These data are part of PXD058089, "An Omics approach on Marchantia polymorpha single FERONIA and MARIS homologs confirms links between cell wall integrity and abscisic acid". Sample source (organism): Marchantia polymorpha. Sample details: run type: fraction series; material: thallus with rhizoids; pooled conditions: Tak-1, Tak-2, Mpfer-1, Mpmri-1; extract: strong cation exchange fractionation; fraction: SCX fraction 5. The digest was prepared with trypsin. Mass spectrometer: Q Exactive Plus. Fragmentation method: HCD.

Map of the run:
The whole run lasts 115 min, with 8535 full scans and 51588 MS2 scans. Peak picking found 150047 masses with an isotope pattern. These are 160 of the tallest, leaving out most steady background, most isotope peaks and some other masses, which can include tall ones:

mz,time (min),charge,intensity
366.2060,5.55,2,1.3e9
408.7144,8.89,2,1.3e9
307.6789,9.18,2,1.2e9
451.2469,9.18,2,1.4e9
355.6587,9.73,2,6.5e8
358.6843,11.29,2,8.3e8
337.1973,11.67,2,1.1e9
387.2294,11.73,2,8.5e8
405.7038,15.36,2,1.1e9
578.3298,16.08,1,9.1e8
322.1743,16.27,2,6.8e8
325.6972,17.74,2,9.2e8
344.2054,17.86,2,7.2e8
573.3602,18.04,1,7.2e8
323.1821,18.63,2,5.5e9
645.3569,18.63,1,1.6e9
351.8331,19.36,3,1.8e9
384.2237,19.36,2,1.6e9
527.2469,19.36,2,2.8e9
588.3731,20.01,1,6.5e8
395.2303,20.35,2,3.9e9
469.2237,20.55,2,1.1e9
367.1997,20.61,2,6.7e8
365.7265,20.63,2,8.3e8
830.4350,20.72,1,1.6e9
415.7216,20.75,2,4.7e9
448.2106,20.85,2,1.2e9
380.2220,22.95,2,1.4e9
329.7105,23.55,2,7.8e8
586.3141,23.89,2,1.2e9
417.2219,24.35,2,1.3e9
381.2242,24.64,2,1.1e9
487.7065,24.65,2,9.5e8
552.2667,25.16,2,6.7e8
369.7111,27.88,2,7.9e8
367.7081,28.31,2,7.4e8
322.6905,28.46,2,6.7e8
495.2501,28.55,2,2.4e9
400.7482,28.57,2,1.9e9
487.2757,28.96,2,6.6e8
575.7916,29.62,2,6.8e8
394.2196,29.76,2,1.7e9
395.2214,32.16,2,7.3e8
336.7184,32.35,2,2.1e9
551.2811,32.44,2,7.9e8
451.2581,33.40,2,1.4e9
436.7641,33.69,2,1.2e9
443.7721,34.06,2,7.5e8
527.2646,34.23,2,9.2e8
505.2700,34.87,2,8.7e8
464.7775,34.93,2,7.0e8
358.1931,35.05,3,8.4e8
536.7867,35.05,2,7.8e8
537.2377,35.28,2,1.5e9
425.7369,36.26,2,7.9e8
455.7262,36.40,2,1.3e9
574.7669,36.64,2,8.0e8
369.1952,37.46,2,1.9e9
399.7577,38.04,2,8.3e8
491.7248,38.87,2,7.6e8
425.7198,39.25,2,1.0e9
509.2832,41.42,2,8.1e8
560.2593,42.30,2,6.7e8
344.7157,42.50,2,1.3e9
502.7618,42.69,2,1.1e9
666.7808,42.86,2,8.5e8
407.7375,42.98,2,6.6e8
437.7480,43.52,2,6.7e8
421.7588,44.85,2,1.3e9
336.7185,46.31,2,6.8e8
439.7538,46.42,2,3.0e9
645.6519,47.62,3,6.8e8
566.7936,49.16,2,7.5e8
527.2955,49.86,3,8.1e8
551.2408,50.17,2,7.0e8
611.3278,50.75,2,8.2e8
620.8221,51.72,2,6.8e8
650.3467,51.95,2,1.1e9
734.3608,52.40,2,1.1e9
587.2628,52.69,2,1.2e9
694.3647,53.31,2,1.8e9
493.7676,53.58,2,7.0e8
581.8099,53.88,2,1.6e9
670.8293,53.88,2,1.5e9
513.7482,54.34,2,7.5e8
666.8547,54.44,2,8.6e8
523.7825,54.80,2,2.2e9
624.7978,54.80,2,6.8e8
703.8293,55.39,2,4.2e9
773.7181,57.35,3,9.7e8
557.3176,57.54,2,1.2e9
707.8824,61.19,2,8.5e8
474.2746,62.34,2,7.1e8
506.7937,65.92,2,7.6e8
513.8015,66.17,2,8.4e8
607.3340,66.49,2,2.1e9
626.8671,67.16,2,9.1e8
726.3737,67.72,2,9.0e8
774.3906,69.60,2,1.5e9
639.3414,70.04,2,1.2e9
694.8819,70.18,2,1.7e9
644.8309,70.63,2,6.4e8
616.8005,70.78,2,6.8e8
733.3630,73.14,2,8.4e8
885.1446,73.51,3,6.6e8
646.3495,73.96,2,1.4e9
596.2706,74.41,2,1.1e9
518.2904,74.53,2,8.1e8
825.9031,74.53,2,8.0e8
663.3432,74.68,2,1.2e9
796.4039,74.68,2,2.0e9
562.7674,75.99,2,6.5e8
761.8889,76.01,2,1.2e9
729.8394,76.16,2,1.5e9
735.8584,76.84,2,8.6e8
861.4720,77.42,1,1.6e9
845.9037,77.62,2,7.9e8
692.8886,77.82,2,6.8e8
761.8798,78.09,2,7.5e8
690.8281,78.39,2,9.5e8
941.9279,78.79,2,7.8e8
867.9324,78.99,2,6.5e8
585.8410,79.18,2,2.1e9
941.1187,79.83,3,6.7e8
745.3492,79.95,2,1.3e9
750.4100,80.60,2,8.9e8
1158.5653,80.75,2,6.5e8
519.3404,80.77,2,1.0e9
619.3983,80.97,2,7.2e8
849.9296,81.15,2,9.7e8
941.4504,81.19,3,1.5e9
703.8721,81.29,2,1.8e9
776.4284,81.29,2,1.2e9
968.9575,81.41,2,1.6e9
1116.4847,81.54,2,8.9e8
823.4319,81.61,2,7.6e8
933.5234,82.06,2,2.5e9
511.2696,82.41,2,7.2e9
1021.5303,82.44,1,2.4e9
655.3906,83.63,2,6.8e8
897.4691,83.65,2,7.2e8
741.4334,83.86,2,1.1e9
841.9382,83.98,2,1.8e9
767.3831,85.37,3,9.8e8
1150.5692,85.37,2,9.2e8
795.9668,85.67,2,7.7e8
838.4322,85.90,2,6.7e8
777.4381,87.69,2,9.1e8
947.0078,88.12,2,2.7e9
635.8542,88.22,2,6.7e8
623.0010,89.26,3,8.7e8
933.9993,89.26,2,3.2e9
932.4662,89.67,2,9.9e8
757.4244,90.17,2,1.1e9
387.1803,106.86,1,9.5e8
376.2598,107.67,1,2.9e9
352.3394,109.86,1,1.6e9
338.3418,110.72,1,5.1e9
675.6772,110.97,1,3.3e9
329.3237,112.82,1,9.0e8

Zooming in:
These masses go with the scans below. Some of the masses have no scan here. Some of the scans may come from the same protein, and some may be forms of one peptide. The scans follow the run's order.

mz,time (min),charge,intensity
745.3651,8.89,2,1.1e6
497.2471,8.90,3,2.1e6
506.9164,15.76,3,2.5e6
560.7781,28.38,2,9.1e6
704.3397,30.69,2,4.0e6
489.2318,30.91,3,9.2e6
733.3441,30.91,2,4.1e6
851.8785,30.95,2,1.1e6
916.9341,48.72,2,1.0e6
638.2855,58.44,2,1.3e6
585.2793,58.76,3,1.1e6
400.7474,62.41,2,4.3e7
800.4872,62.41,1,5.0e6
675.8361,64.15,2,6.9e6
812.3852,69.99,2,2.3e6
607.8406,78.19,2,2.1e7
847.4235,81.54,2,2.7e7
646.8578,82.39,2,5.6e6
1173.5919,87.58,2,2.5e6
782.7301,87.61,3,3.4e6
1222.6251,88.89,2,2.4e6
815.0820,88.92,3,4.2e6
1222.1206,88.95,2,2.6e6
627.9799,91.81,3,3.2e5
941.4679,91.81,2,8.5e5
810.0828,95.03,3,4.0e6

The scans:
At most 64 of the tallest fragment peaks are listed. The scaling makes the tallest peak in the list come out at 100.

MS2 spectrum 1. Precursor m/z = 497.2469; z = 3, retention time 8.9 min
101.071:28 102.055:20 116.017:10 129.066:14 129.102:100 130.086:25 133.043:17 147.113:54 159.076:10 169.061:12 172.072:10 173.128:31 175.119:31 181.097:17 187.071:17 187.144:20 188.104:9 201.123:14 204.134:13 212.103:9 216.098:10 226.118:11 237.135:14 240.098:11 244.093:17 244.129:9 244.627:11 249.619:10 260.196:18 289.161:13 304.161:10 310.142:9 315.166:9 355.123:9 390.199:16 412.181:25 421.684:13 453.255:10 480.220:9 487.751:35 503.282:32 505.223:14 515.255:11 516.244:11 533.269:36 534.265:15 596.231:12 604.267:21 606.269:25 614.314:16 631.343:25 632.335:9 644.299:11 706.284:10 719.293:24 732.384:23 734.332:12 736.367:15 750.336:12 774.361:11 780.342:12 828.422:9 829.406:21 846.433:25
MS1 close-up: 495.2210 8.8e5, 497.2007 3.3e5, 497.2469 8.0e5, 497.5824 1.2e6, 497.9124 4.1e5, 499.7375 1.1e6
Call: KDANSQNTQDQLK, very high
Source protein: Uncharacterized protein (AXG93_2587s1470, A0A176WT26)
Ions assigned: {"101.07": "immonium Q", "129.10": "y1-H2O", "130.09": "y1-NH3", "147.11": "y1", "226.12": "b2-H2O", "244.13": "b2", "249.62": "b5-H2O++", "260.20": "y2", "315.17": "b3", "412.18": "b4-NH3", "421.68": "b8-NH3++", "487.75": "y8++", "503.28": "y4", "516.24": "b5", "614.31": "y5-NH3", "631.34": "y5", "644.30": "b6", "732.38": "y6", "828.42": "y7-H2O", "829.41": "y7-NH3", "846.43": "y7"}

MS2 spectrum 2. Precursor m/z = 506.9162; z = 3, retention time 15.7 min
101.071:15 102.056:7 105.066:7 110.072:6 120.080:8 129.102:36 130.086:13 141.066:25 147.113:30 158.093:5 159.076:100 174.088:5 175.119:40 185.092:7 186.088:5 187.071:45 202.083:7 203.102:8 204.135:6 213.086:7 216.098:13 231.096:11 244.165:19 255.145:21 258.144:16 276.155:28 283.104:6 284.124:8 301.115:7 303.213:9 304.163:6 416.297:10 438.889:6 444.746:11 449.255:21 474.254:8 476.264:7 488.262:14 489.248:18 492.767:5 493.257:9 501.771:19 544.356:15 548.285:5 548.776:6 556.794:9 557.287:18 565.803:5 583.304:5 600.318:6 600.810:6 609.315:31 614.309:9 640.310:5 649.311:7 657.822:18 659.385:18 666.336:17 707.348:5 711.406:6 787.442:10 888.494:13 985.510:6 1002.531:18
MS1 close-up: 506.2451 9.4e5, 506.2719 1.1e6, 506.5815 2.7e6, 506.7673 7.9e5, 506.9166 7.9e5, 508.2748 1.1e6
Call: DANSQNTQDQLKR via the M+1 peak, very high
Source protein: Uncharacterized protein (AXG93_2587s1470, A0A176WT26)
Ions assigned: {"101.07": "immonium Q", "158.09": "y1-NH3", "159.08": "a2", "174.09": "int NS-CO", "175.12": "y1", "186.09": "int AN", "187.07": "b2", "202.08": "int NS", "216.10": "int SQ", "283.10": "b3-H2O", "301.12": "b3", "303.21": "y2", "416.30": "y3", "444.75": "y7++", "492.77": "y8-H2O++", "493.26": "y8-NH3++", "501.77": "y8++", "544.36": "y4", "556.79": "y9-H2O++", "557.29": "y9-NH3++", "565.80": "y9++", "609.32": "y10++", "657.82": "y11-NH3++", "659.39": "y5", "666.34": "y11++", "787.44": "y6", "888.49": "y7", "985.51": "y8-NH3", "1002.53": "y8"}

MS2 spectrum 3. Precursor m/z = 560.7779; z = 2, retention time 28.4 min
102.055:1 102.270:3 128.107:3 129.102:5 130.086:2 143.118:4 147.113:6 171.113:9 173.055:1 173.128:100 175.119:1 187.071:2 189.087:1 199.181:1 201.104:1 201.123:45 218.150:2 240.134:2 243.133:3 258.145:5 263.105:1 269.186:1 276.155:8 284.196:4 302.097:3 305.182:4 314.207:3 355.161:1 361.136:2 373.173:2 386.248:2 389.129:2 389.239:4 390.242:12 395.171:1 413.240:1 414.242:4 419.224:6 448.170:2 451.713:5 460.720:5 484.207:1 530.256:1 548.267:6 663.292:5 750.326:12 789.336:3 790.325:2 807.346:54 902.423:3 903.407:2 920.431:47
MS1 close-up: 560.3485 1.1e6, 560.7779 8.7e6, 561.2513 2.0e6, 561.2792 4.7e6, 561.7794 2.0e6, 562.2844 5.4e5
Call: SILGSDENSAK, very high
Source protein: Ubiquitin carboxyl-terminal hydrolase (AXG93_2543s1090, A0A176VKX3)
Ions assigned: {"102.06": "immonium E", "129.10": "y1-H2O", "130.09": "y1-NH3", "143.12": "int LG-CO", "147.11": "y1", "171.11": "int LG", "173.13": "a2", "201.12": "b2", "218.15": "y2", "240.13": "int LGS-H2O", "258.15": "int LGS", "284.20": "int ILG", "305.18": "y3", "314.21": "b3", "373.17": "int LGSD", "389.13": "int GSDE", "395.17": "y8-H2O++", "419.22": "y4", "451.71": "y9-H2O++", "460.72": "y9++", "530.26": "y5-H2O", "548.27": "y5", "663.29": "y6", "750.33": "y7", "789.34": "y8-H2O", "790.33": "y8-NH3", "807.35": "y8", "902.42": "y9-H2O", "903.41": "b9", "920.43": "y9"}

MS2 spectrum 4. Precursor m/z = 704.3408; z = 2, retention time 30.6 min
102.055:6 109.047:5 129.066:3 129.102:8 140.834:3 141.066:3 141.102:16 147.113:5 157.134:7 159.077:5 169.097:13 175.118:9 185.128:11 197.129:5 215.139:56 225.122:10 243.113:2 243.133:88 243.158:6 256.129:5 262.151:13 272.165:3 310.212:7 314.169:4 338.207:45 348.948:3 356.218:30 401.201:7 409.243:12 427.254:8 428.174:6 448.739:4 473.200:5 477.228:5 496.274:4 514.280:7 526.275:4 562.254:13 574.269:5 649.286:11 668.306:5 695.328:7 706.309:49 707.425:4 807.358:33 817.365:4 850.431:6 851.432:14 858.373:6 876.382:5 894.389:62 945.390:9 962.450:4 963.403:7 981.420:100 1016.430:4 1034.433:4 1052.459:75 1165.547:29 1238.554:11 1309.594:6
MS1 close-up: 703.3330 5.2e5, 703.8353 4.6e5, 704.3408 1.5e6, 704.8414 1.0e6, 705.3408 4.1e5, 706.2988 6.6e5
Call: ELLASSTGSGNESR, very high
Source protein: Ubiquitin carboxyl-terminal hydrolase (AXG93_2543s1090, A0A176VKX3)
Ions assigned: {"102.06": "a1", "141.07": "int AS-H2O", "157.13": "int LA-CO", "159.08": "int AS", "175.12": "y1", "185.13": "int LA", "215.14": "a2", "225.12": "b2-H2O", "243.13": "b2", "262.15": "y2", "338.21": "b3-H2O", "356.22": "b3", "409.24": "b4-H2O", "427.25": "b4", "496.27": "b5-H2O", "562.25": "y5", "574.27": "y12-H2O++", "649.29": "y6", "695.33": "parent-H2O++", "706.31": "y7", "807.36": "y8", "876.38": "y9-H2O", "894.39": "y9", "963.40": "y10-H2O", "981.42": "y10", "1052.46": "y11", "1165.55": "y12"}

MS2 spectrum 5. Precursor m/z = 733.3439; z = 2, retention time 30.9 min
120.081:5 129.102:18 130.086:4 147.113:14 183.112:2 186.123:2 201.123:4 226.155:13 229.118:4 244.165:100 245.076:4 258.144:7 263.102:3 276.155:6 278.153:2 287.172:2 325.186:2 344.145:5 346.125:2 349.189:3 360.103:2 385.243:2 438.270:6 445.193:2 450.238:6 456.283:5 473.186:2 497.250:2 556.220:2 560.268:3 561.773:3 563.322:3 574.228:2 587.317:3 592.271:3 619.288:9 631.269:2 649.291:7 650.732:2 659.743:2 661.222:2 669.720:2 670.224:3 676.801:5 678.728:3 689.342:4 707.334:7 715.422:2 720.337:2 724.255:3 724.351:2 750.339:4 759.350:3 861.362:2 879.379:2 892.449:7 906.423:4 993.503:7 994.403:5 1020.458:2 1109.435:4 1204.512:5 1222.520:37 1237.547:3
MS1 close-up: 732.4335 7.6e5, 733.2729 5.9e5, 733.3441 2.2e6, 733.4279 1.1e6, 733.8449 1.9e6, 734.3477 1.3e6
Call: LDDETGKFNSDPK, very high
Source protein: Uncharacterized protein (AXG93_2587s1470, A0A176WT26)
Ions assigned: {"120.08": "immonium F", "129.10": "y1-H2O", "130.09": "y1-NH3", "147.11": "y1", "186.12": "int GK", "201.12": "a2", "226.16": "y2-H2O", "229.12": "b2", "244.17": "y2", "245.08": "int DE", "287.17": "int TGK", "344.15": "b3", "346.13": "int DET", "360.10": "int DDE", "445.19": "a4", "473.19": "b4", "497.25": "y9++", "556.22": "b5-H2O", "560.27": "y5", "561.77": "y10++", "574.23": "b5", "619.29": "y11++", "676.80": "y12++", "707.33": "y6", "759.35": "b7", "892.45": "y8", "906.42": "b8", "993.50": "y9", "1020.46": "b9", "1204.51": "b11-H2O", "1222.52": "b11"}

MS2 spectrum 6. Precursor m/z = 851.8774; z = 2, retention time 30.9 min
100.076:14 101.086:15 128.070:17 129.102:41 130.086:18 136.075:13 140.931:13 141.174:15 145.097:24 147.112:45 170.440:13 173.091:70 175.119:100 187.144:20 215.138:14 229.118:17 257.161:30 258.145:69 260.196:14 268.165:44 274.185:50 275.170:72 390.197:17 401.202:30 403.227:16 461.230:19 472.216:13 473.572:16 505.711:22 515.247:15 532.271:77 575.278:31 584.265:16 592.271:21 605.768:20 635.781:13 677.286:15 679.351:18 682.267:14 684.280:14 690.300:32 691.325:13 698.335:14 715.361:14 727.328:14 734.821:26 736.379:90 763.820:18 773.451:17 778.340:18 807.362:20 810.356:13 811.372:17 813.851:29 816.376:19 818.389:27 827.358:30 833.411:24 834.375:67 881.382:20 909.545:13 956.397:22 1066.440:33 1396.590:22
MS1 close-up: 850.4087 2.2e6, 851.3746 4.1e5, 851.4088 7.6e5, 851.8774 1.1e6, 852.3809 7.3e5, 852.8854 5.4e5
Call: not identified

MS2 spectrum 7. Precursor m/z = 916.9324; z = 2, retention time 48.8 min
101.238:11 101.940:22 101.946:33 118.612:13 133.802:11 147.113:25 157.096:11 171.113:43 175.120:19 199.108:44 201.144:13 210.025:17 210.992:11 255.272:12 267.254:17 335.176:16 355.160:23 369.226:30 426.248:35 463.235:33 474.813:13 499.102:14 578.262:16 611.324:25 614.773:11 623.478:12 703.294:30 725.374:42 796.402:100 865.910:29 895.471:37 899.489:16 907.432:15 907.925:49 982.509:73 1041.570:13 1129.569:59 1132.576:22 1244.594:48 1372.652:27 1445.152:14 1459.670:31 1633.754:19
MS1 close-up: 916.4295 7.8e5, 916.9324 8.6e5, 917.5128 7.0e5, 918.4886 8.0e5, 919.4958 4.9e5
Call: TPSSSQDFSVANGQGPPR via the M+1 peak, very high
Source protein: Ubiquitin carboxyl-terminal hydrolase (AXG93_2543s1090, A0A176VKX3)
Ions assigned: {"171.11": "a2", "175.12": "y1", "199.11": "b2", "355.16": "b4-H2O", "369.23": "y3", "426.25": "y4", "611.32": "y6", "703.29": "b7", "725.37": "y7", "796.40": "y8", "865.91": "y17++", "895.47": "y9", "907.43": "parent-H2O++", "907.93": "parent-NH3++", "982.51": "y10", "1129.57": "y11", "1244.59": "y12", "1372.65": "y13", "1459.67": "y14", "1633.75": "y16"}

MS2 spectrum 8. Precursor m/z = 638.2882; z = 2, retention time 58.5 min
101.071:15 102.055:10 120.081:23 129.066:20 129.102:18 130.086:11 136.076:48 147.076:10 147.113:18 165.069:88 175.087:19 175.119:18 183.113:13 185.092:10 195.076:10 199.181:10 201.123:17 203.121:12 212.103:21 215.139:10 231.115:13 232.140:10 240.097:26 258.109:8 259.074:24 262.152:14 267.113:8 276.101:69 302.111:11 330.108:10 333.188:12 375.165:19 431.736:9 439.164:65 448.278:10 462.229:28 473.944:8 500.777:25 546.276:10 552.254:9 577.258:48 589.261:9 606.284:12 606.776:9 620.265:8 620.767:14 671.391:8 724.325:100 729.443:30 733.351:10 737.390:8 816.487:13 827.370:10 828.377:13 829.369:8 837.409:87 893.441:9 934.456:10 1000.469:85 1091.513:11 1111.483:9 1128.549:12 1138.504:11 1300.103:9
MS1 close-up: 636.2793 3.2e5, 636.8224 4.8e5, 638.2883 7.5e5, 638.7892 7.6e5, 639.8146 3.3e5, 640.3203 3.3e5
Call: M(+15.99)QYLFDETGR, very high
Source protein: alanine--glyoxylate transaminase (AXG93_3337s1000, A0A176W3M4)
Ions assigned: {"101.07": "immonium Q", "102.06": "immonium E", "120.08": "immonium F", "136.08": "immonium Y", "175.12": "y1", "212.10": "b2-CH4SO", "232.14": "y2", "259.07": "b2-NH3", "276.10": "b2", "333.19": "y3", "375.17": "b3-CH4SO", "439.16": "b3", "462.23": "y4", "577.26": "y5", "606.28": "parent-CH4SO++", "724.33": "y6", "837.41": "y7", "1000.47": "y8"}

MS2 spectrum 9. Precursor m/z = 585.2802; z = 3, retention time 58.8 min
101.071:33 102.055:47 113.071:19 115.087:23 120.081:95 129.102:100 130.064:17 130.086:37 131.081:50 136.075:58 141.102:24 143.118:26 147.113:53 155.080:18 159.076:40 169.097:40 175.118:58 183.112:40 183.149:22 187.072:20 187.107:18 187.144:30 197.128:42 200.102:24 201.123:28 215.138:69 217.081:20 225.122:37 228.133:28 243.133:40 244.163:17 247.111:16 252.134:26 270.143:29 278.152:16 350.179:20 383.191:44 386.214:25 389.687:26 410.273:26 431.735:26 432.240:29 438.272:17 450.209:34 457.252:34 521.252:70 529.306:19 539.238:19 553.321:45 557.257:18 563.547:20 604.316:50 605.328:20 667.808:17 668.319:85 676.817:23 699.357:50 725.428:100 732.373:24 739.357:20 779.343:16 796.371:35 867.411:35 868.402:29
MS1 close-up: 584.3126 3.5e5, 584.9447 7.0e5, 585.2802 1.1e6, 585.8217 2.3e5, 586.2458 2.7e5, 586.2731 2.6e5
Call: none found

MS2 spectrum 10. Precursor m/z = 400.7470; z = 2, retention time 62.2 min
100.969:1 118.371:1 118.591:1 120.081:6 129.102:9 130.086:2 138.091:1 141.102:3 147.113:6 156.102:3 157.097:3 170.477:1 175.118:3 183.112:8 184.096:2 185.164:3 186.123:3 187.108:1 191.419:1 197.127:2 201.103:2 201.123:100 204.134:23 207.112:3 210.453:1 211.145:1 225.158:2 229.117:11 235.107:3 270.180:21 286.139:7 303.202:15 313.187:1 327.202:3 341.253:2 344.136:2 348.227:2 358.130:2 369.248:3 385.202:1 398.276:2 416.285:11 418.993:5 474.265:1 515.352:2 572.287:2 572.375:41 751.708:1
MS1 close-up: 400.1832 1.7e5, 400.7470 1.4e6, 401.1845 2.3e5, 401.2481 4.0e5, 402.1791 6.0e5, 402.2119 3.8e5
Call: DLGVLVGK, very high
Source protein: alanine--glyoxylate transaminase (AXG93_3337s1000, A0A176W3M4)
Ions assigned: {"129.10": "y1-H2O", "130.09": "y1-NH3", "147.11": "y1", "157.10": "int GV", "186.12": "y2-H2O", "187.11": "y2-NH3", "201.12": "a2", "204.13": "y2", "229.12": "b2", "270.18": "int LGV", "286.14": "b3", "303.20": "y3", "369.25": "int GVLV", "385.20": "b4", "398.28": "y4-H2O", "416.29": "y4", "515.35": "y5", "572.38": "y6"}

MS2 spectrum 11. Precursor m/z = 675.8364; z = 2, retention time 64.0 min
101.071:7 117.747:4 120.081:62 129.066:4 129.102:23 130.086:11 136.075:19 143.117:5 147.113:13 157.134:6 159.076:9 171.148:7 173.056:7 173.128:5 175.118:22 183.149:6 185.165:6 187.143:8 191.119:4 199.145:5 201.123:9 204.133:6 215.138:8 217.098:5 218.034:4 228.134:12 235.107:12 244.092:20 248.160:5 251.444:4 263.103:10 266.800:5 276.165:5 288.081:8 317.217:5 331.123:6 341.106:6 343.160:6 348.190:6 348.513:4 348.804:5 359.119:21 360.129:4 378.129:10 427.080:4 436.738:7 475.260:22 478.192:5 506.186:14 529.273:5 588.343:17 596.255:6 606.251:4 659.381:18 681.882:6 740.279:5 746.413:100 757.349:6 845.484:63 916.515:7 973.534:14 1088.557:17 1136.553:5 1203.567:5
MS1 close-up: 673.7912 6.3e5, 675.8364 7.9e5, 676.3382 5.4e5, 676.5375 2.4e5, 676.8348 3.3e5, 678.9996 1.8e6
Call: FDDGAVSAISVNR, very high
Source protein: Ubiquitin carboxyl-terminal hydrolase (AXG93_2543s1090, A0A176VKX3)
Ions assigned: {"101.07": "int GA-CO", "120.08": "immonium F", "129.07": "int GA", "159.08": "int SA", "173.06": "int DG", "173.13": "int IS-CO", "175.12": "y1", "201.12": "int IS", "228.13": "int GAV", "235.11": "a2", "244.09": "int DGA", "263.10": "b2", "288.08": "int DDG", "343.16": "int DGAV", "359.12": "int DDGA", "378.13": "b3", "475.26": "y4", "478.19": "a5", "506.19": "b5", "588.34": "y5", "659.38": "y6", "746.41": "y7", "845.48": "y8", "916.52": "y9", "973.53": "y10", "1088.56": "y11"}

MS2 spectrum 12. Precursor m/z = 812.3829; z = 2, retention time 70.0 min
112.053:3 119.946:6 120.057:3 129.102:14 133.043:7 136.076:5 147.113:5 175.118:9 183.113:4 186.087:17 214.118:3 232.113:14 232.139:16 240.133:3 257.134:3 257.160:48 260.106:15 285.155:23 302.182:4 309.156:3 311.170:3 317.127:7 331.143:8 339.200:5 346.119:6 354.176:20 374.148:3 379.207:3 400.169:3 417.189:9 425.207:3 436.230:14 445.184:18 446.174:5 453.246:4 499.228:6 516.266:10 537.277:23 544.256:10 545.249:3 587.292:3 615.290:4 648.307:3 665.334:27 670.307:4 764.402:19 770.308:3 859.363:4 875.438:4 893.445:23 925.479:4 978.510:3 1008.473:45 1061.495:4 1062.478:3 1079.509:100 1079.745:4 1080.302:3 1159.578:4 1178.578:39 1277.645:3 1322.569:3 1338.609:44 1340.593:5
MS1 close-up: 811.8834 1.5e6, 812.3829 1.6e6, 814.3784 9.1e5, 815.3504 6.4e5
Call: AGGVC(+57.02)VADEVQTGFGR via the M+1 peak, very high
Source protein: alanine--glyoxylate transaminase (AXG93_3337s1000, A0A176W3M4)
Ions assigned: {"133.04": "immonium C(cam)", "175.12": "y1", "186.09": "b3", "214.12": "int GGV", "232.11": "int VC(+57.02)-CO", "232.14": "y2", "257.16": "a4", "260.11": "int VC(+57.02)", "285.16": "b4", "317.13": "int GVC(+57.02)", "331.14": "int C(+57.02)VA", "374.15": "int GGVC(+57.02)", "379.21": "y3", "417.19": "a5", "436.23": "y4", "445.18": "b5", "537.28": "y5", "544.26": "b6", "587.29": "a7", "615.29": "b7", "648.31": "y6-NH3", "665.33": "y6", "764.40": "y7", "859.36": "b9", "875.44": "y8-H2O", "893.45": "y8", "1008.47": "y9", "1061.50": "y10-H2O", "1062.48": "y10-NH3", "1079.51": "y10", "1178.58": "y11", "1338.61": "y12"}

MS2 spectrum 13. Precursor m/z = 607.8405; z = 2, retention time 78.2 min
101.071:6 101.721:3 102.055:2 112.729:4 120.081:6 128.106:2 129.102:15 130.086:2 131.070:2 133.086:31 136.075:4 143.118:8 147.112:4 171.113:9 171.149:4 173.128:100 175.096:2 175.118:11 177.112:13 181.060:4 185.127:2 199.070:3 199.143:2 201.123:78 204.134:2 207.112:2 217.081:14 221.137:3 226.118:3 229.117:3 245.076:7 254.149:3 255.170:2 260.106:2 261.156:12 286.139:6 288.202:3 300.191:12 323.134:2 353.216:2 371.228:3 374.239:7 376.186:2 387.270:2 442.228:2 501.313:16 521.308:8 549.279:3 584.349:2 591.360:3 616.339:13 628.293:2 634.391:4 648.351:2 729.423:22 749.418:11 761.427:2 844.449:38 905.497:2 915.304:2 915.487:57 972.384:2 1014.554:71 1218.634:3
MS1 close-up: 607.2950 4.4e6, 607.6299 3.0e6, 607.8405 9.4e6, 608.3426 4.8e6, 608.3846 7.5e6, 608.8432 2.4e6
Call: TVVADLDNVIR, very high
Source protein: Translin (AXG93_412s1240, A0A176VQJ3)
Ions assigned: {"143.12": "int VA-CO", "171.11": "int VA", "171.15": "int VV-CO", "173.13": "a2", "175.12": "y1", "199.14": "int VV", "201.12": "b2", "229.12": "int DL", "286.14": "int VAD", "288.20": "y2", "300.19": "b3", "353.22": "b4-H2O", "371.23": "b4", "387.27": "y3", "442.23": "int LDNV", "501.31": "y4", "616.34": "y5", "729.42": "y6", "844.45": "y7", "915.49": "y8", "1014.55": "y9"}

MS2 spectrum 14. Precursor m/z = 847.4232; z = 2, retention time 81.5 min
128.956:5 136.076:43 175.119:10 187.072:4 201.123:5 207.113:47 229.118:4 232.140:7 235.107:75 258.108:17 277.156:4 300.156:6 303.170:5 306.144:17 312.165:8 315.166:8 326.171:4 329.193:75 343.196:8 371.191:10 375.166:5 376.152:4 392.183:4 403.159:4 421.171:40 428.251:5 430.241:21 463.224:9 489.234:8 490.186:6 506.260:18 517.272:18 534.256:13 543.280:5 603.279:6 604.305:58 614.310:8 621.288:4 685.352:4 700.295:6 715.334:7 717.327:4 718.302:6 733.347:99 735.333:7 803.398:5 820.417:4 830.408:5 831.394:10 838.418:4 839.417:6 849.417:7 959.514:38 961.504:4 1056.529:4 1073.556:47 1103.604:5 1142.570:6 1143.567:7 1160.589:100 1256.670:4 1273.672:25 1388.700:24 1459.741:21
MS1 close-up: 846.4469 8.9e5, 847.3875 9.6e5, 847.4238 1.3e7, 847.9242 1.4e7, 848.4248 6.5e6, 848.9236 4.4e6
Call: YAADLSNLIESSTPGR, very high
Source protein: alanine--glyoxylate transaminase (AXG93_3337s1000, A0A176W3M4)
Ions assigned: {"136.08": "immonium Y", "175.12": "y1", "187.07": "int AD", "201.12": "int LS", "207.11": "a2", "229.12": "int DL", "232.14": "y2", "235.11": "b2", "258.11": "int AAD", "300.16": "int ADL", "306.14": "b3", "312.17": "y3-NH3", "315.17": "int LSN", "329.19": "y3", "371.19": "int AADL", "403.16": "b4-H2O", "421.17": "b4", "428.25": "int LSNL", "430.24": "y4", "506.26": "a5", "517.27": "y5", "534.26": "b5", "603.28": "b6-H2O", "604.31": "y6", "621.29": "b6", "715.33": "y7-H2O", "717.33": "b7-H2O", "718.30": "b7-NH3", "733.35": "y7", "735.33": "b7", "830.41": "b8-H2O", "831.39": "b8-NH3", "838.42": "parent-H2O++", "959.51": "y9", "961.50": "b9", "1056.53": "y10-NH3", "1073.56": "y10", "1142.57": "y11-H2O", "1143.57": "y11-NH3", "1160.59": "y11", "1273.67": "y12", "1388.70": "y13", "1459.74": "y14"}

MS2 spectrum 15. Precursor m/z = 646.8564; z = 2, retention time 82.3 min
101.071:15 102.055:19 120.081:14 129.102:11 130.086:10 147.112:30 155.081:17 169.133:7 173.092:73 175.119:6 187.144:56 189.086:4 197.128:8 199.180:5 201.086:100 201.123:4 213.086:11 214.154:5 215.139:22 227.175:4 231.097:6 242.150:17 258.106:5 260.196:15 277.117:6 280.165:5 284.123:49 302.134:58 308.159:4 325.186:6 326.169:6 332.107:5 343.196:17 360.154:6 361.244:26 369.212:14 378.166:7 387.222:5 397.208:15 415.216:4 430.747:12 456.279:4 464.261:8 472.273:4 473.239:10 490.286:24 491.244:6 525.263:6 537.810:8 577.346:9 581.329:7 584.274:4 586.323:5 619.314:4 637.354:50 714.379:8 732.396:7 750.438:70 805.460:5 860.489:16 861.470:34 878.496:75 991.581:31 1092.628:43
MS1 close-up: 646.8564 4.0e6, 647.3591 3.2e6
Call: AETLQLFETIK, very high
Source protein: alanine--glyoxylate transaminase (AXG93_3337s1000, A0A176W3M4)
Ions assigned: {"101.07": "immonium Q", "102.06": "immonium E", "120.08": "immonium F", "129.10": "y1-H2O", "130.09": "y1-NH3", "147.11": "y1", "173.09": "a2", "187.14": "int TL-CO", "197.13": "int TL-H2O", "201.09": "b2", "213.09": "int ET-H2O", "214.15": "int LQ-CO", "215.14": "int TL", "231.10": "int ET", "242.15": "int LQ", "260.20": "y2", "277.12": "int FE", "284.12": "b3-H2O", "302.13": "b3", "325.19": "int TLQ-H2O", "343.20": "int TLQ", "360.15": "int FET-H2O", "361.24": "y3", "378.17": "int FET", "387.22": "a4", "397.21": "b4-H2O", "415.22": "b4", "430.75": "y7-H2O++", "456.28": "int TLQL", "472.27": "y4-H2O", "490.29": "y4", "525.26": "b5-H2O", "537.81": "y9-H2O++", "637.35": "y5", "750.44": "y6", "860.49": "y7-H2O", "861.47": "y7-NH3", "878.50": "y7", "991.58": "y8", "1092.63": "y9"}

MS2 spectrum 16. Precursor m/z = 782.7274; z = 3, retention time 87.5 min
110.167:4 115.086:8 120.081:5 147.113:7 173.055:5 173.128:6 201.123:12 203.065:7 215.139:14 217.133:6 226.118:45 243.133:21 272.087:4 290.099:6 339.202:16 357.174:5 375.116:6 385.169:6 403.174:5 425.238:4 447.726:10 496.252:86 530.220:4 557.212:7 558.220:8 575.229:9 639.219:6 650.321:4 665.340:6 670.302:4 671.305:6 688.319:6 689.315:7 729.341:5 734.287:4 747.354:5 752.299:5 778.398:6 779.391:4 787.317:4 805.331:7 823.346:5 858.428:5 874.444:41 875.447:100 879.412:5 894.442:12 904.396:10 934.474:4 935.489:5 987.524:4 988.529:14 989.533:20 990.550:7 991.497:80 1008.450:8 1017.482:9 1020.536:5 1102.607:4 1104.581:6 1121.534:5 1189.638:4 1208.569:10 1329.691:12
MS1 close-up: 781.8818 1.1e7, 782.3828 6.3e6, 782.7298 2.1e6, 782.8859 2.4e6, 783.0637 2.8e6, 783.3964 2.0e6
Call: TSSDASNAAVLPQIPPFNYTPR, high
Source protein: alanine--glyoxylate transaminase (AXG93_3337s1000, A0A176W3M4)
Ions assigned: {"120.08": "immonium F", "272.09": "int SSD-H2O", "290.10": "int SSD", "339.20": "int LPQ", "447.73": "y7++", "496.25": "y8++", "650.32": "y5", "734.29": "b8", "787.32": "b9-H2O", "805.33": "b9", "894.44": "y7", "904.40": "b10", "991.50": "y8", "1017.48": "b11", "1104.58": "y9", "1329.69": "y11"}

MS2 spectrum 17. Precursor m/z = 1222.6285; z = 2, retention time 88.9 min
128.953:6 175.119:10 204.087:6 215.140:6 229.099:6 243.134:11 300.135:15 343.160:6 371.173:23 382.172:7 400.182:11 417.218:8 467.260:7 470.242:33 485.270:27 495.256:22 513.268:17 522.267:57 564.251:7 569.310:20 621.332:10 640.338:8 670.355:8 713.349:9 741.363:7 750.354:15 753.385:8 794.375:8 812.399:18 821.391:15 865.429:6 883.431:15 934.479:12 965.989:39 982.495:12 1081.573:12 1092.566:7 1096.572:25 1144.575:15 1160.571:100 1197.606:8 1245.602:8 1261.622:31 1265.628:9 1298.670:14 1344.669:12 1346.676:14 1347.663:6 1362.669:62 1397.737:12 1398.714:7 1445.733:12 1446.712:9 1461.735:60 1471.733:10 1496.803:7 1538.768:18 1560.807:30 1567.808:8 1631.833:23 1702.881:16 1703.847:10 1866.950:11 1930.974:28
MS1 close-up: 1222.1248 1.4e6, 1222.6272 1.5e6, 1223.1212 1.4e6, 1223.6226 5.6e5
Call: GIGN(+0.98)GLPMAAVVTTPEIASVM(+15.99)NQR via the M+1 peak, high
Source protein: alanine--glyoxylate transaminase (AXG93_3337s1000, A0A176W3M4)
Ions assigned: {"175.12": "y1", "215.14": "int EI-CO", "229.10": "int PM", "243.13": "int EI", "300.14": "int PMA", "343.16": "b4", "371.17": "int PMAA", "382.17": "b5-H2O", "400.18": "b5", "417.22": "y3", "470.24": "int PMAAV", "485.27": "a6", "495.26": "b6-H2O", "513.27": "b6", "564.25": "y4", "569.31": "int PMAAVV", "741.36": "b8", "750.35": "y6", "794.38": "b9-H2O", "812.40": "b9", "821.39": "y7", "865.43": "b10-H2O", "883.43": "b10", "934.48": "y8", "965.99": "y18++", "982.50": "b11", "1081.57": "b12", "1096.57": "y10-CH4SO", "1160.57": "y10", "1261.62": "y11", "1298.67": "y12-CH4SO", "1344.67": "y12-H2O", "1362.67": "y12", "1397.74": "y13-CH4SO", "1461.74": "y13", "1496.80": "y14-CH4SO", "1560.81": "y14", "1631.83": "y15", "1702.88": "y16", "1930.97": "y18"}

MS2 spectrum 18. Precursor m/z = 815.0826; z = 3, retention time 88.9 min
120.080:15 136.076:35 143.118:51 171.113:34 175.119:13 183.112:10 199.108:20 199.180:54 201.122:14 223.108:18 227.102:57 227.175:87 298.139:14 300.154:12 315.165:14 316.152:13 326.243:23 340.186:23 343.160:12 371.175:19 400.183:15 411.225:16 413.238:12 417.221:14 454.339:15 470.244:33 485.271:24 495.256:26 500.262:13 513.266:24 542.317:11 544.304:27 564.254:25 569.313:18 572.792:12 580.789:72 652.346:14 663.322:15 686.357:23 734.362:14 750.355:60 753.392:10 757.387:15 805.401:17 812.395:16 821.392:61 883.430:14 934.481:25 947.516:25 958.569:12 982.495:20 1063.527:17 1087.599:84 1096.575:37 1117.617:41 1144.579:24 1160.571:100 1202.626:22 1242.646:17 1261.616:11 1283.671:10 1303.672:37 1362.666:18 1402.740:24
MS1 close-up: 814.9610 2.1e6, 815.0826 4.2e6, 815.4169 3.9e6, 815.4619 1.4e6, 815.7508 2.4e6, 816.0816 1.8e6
Call: GIGN(+0.98)GLPMAAVVTTPEIASVM(+15.99)NQR, high
Source protein: alanine--glyoxylate transaminase (AXG93_3337s1000, A0A176W3M4)
Ions assigned: {"143.12": "a2", "171.11": "b2", "175.12": "y1", "300.15": "int TTP", "315.17": "a4", "340.19": "int PEI", "343.16": "b4", "371.18": "int PMAA", "400.18": "b5", "411.23": "int PEIA", "417.22": "y3", "470.24": "int PMAAV", "485.27": "a6", "495.26": "b6-H2O", "513.27": "b6", "564.25": "y4", "569.31": "int PMAAVV", "580.79": "y10++", "663.32": "y5", "686.36": "y6-CH4SO", "750.36": "y6", "812.40": "b9", "821.39": "y7", "883.43": "b10", "934.48": "y8", "982.50": "b11", "1063.53": "y9", "1096.58": "y10-CH4SO", "1160.57": "y10", "1261.62": "y11", "1283.67": "b14", "1362.67": "y12"}

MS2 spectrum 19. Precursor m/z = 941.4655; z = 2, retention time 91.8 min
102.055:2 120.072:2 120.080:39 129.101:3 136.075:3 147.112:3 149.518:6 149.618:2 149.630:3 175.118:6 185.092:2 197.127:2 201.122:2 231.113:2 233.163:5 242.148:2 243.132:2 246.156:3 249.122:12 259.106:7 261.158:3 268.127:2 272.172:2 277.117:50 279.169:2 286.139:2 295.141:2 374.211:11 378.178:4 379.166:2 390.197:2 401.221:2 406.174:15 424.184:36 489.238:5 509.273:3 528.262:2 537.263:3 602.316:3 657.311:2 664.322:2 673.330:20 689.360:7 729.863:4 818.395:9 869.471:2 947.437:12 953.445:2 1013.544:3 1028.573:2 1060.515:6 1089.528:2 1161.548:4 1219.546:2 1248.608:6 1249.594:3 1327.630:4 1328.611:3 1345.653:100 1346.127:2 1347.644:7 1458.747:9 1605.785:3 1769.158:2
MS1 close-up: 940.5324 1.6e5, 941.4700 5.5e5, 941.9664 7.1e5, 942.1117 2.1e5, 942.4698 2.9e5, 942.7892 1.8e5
Call: EFFLPSTLEESIDQAR, very high
Source protein: DUF1995 domain-containing protein (AXG93_2278s1230, A0A176WGM7)
Ions assigned: {"102.06": "a1", "120.08": "immonium F", "175.12": "y1", "185.09": "int PS", "201.12": "int SI", "233.16": "int FL-CO", "243.13": "int LE", "246.16": "y2", "249.12": "a2", "259.11": "b2-H2O", "261.16": "int FL", "268.13": "int PST-H2O", "277.12": "b2", "286.14": "int PST", "295.14": "int FF", "374.21": "y3", "406.17": "b3-H2O", "424.18": "b3", "489.24": "y4", "509.27": "a4", "528.26": "int PSTLE", "537.26": "b4", "602.32": "y5", "664.32": "y12-H2O++", "673.33": "y12++", "689.36": "y6", "729.86": "y13++", "818.40": "y7", "947.44": "y8", "1060.52": "y9", "1161.55": "y10", "1248.61": "y11", "1327.63": "y12-H2O", "1328.61": "y12-NH3", "1345.65": "y12", "1458.75": "y13", "1605.79": "y14"}

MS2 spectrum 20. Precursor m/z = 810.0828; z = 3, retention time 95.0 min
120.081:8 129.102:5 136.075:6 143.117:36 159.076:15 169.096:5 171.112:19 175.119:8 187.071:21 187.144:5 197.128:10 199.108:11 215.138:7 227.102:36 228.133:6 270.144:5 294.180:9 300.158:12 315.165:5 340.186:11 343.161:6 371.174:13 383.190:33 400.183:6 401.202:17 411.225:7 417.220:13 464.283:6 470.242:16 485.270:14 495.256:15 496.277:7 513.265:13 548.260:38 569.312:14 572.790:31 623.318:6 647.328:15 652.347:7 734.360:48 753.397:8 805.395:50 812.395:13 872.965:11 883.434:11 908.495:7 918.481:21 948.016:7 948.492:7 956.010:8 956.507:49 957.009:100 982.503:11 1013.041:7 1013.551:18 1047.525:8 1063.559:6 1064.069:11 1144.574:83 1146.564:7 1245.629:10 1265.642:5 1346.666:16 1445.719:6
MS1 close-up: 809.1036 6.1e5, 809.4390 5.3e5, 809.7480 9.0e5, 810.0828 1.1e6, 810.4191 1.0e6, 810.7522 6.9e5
Call: GIGN(+0.98)GLPMAAVVTTPEIASVMNQR via the M+1 peak, high
Source protein: alanine--glyoxylate transaminase (AXG93_3337s1000, A0A176W3M4)
Ions assigned: {"143.12": "a2", "159.08": "int AS", "171.11": "b2", "175.12": "y1", "199.11": "int TP", "227.10": "int PE", "228.13": "b3", "315.17": "a4", "340.19": "int PEI", "343.16": "b4", "371.17": "int PMAA", "383.19": "int N(+0.98)GLP", "400.18": "b5", "401.20": "int EIAS", "411.23": "int PEIA", "417.22": "y3", "470.24": "int PMAAV", "485.27": "a6", "495.26": "b6-H2O", "513.27": "b6", "548.26": "y4", "569.31": "int PMAAVV", "572.79": "y10++", "623.32": "y11++", "647.33": "y5", "734.36": "y6", "805.40": "y7", "812.40": "b9", "883.43": "b10", "918.48": "y8", "982.50": "b11", "1047.53": "y9", "1063.56": "b12-H2O", "1144.57": "y10", "1245.63": "y11", "1265.64": "b14-H2O", "1346.67": "y12"}

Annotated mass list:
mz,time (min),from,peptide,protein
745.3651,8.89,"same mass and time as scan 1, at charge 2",KDANSQNTQDQLK,Uncharacterized protein (A0A176WT26)
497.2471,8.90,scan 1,KDANSQNTQDQLK,Uncharacterized protein (A0A176WT26)
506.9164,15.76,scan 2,DANSQNTQDQLKR via the M+1 peak,Uncharacterized protein (A0A176WT26)
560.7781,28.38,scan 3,SILGSDENSAK,Ubiquitin carboxyl-terminal hydrolase (A0A176VKX3)
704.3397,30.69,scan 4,ELLASSTGSGNESR,Ubiquitin carboxyl-terminal hydrolase (A0A176VKX3)
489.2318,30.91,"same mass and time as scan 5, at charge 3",LDDETGKFNSDPK,Uncharacterized protein (A0A176WT26)
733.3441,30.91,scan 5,LDDETGKFNSDPK,Uncharacterized protein (A0A176WT26)
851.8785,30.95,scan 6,not assigned,-
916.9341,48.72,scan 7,TPSSSQDFSVANGQGPPR via the M+1 peak,Ubiquitin carboxyl-terminal hydrolase (A0A176VKX3)
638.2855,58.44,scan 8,M(+15.99)QYLFDETGR,alanine--glyoxylate transaminase (A0A176W3M4)
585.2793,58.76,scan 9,not assigned,-
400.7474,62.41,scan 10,DLGVLVGK,alanine--glyoxylate transaminase (A0A176W3M4)
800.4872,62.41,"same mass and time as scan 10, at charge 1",DLGVLVGK,alanine--glyoxylate transaminase (A0A176W3M4)
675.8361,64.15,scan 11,FDDGAVSAISVNR,Ubiquitin carboxyl-terminal hydrolase (A0A176VKX3)
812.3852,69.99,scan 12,AGGVC(+57.02)VADEVQTGFGR via the M+1 peak,alanine--glyoxylate transaminase (A0A176W3M4)
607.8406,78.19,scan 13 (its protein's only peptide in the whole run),TVVADLDNVIR,Translin (A0A176VQJ3) (rests on one peptide)
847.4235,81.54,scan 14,YAADLSNLIESSTPGR,alanine--glyoxylate transaminase (A0A176W3M4)
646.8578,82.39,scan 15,AETLQLFETIK,alanine--glyoxylate transaminase (A0A176W3M4)
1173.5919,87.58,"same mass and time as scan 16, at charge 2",TSSDASNAAVLPQIPPFNYTPR,alanine--glyoxylate transaminase (A0A176W3M4)
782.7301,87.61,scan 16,TSSDASNAAVLPQIPPFNYTPR,alanine--glyoxylate transaminase (A0A176W3M4)
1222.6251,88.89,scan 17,GIGN(+0.98)GLPMAAVVTTPEIASVM(+15.99)NQR via the M+1 peak,alanine--glyoxylate transaminase (A0A176W3M4)
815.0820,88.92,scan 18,GIGN(+0.98)GLPMAAVVTTPEIASVM(+15.99)NQR,alanine--glyoxylate transaminase (A0A176W3M4)
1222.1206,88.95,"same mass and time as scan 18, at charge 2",GIGN(+0.98)GLPMAAVVTTPEIASVM(+15.99)NQR,alanine--glyoxylate transaminase (A0A176W3M4)
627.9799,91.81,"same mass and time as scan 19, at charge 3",EFFLPSTLEESIDQAR,DUF1995 domain-containing protein (A0A176WGM7)
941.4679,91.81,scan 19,EFFLPSTLEESIDQAR,DUF1995 domain-containing protein (A0A176WGM7)
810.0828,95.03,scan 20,GIGN(+0.98)GLPMAAVVTTPEIASVMNQR via the M+1 peak,alanine--glyoxylate transaminase (A0A176W3M4)

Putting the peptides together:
- Scans 1, 2 and 5: 3 peptides of Uncharacterized protein (AXG93_2587s1470, A0A176WT26). These scans cover residues 6-19 and 64-76 of its 508 residues.
- Scans 3, 4, 7 and 11: 4 peptides of Ubiquitin carboxyl-terminal hydrolase (AXG93_2543s1090, A0A176VKX3). These scans cover residues 384-401, 439-449, 837-850 and 884-896 of its 912 residues.
- Scans 8, 10, 12, 14, 15, 16, 17, 18 and 20: 7 peptides of alanine--glyoxylate transaminase (AXG93_3337s1000, A0A176W3M4). These scans cover residues 37-58, 95-104, 245-260, 293-308, 331-354 and 433-451 of its 486 residues.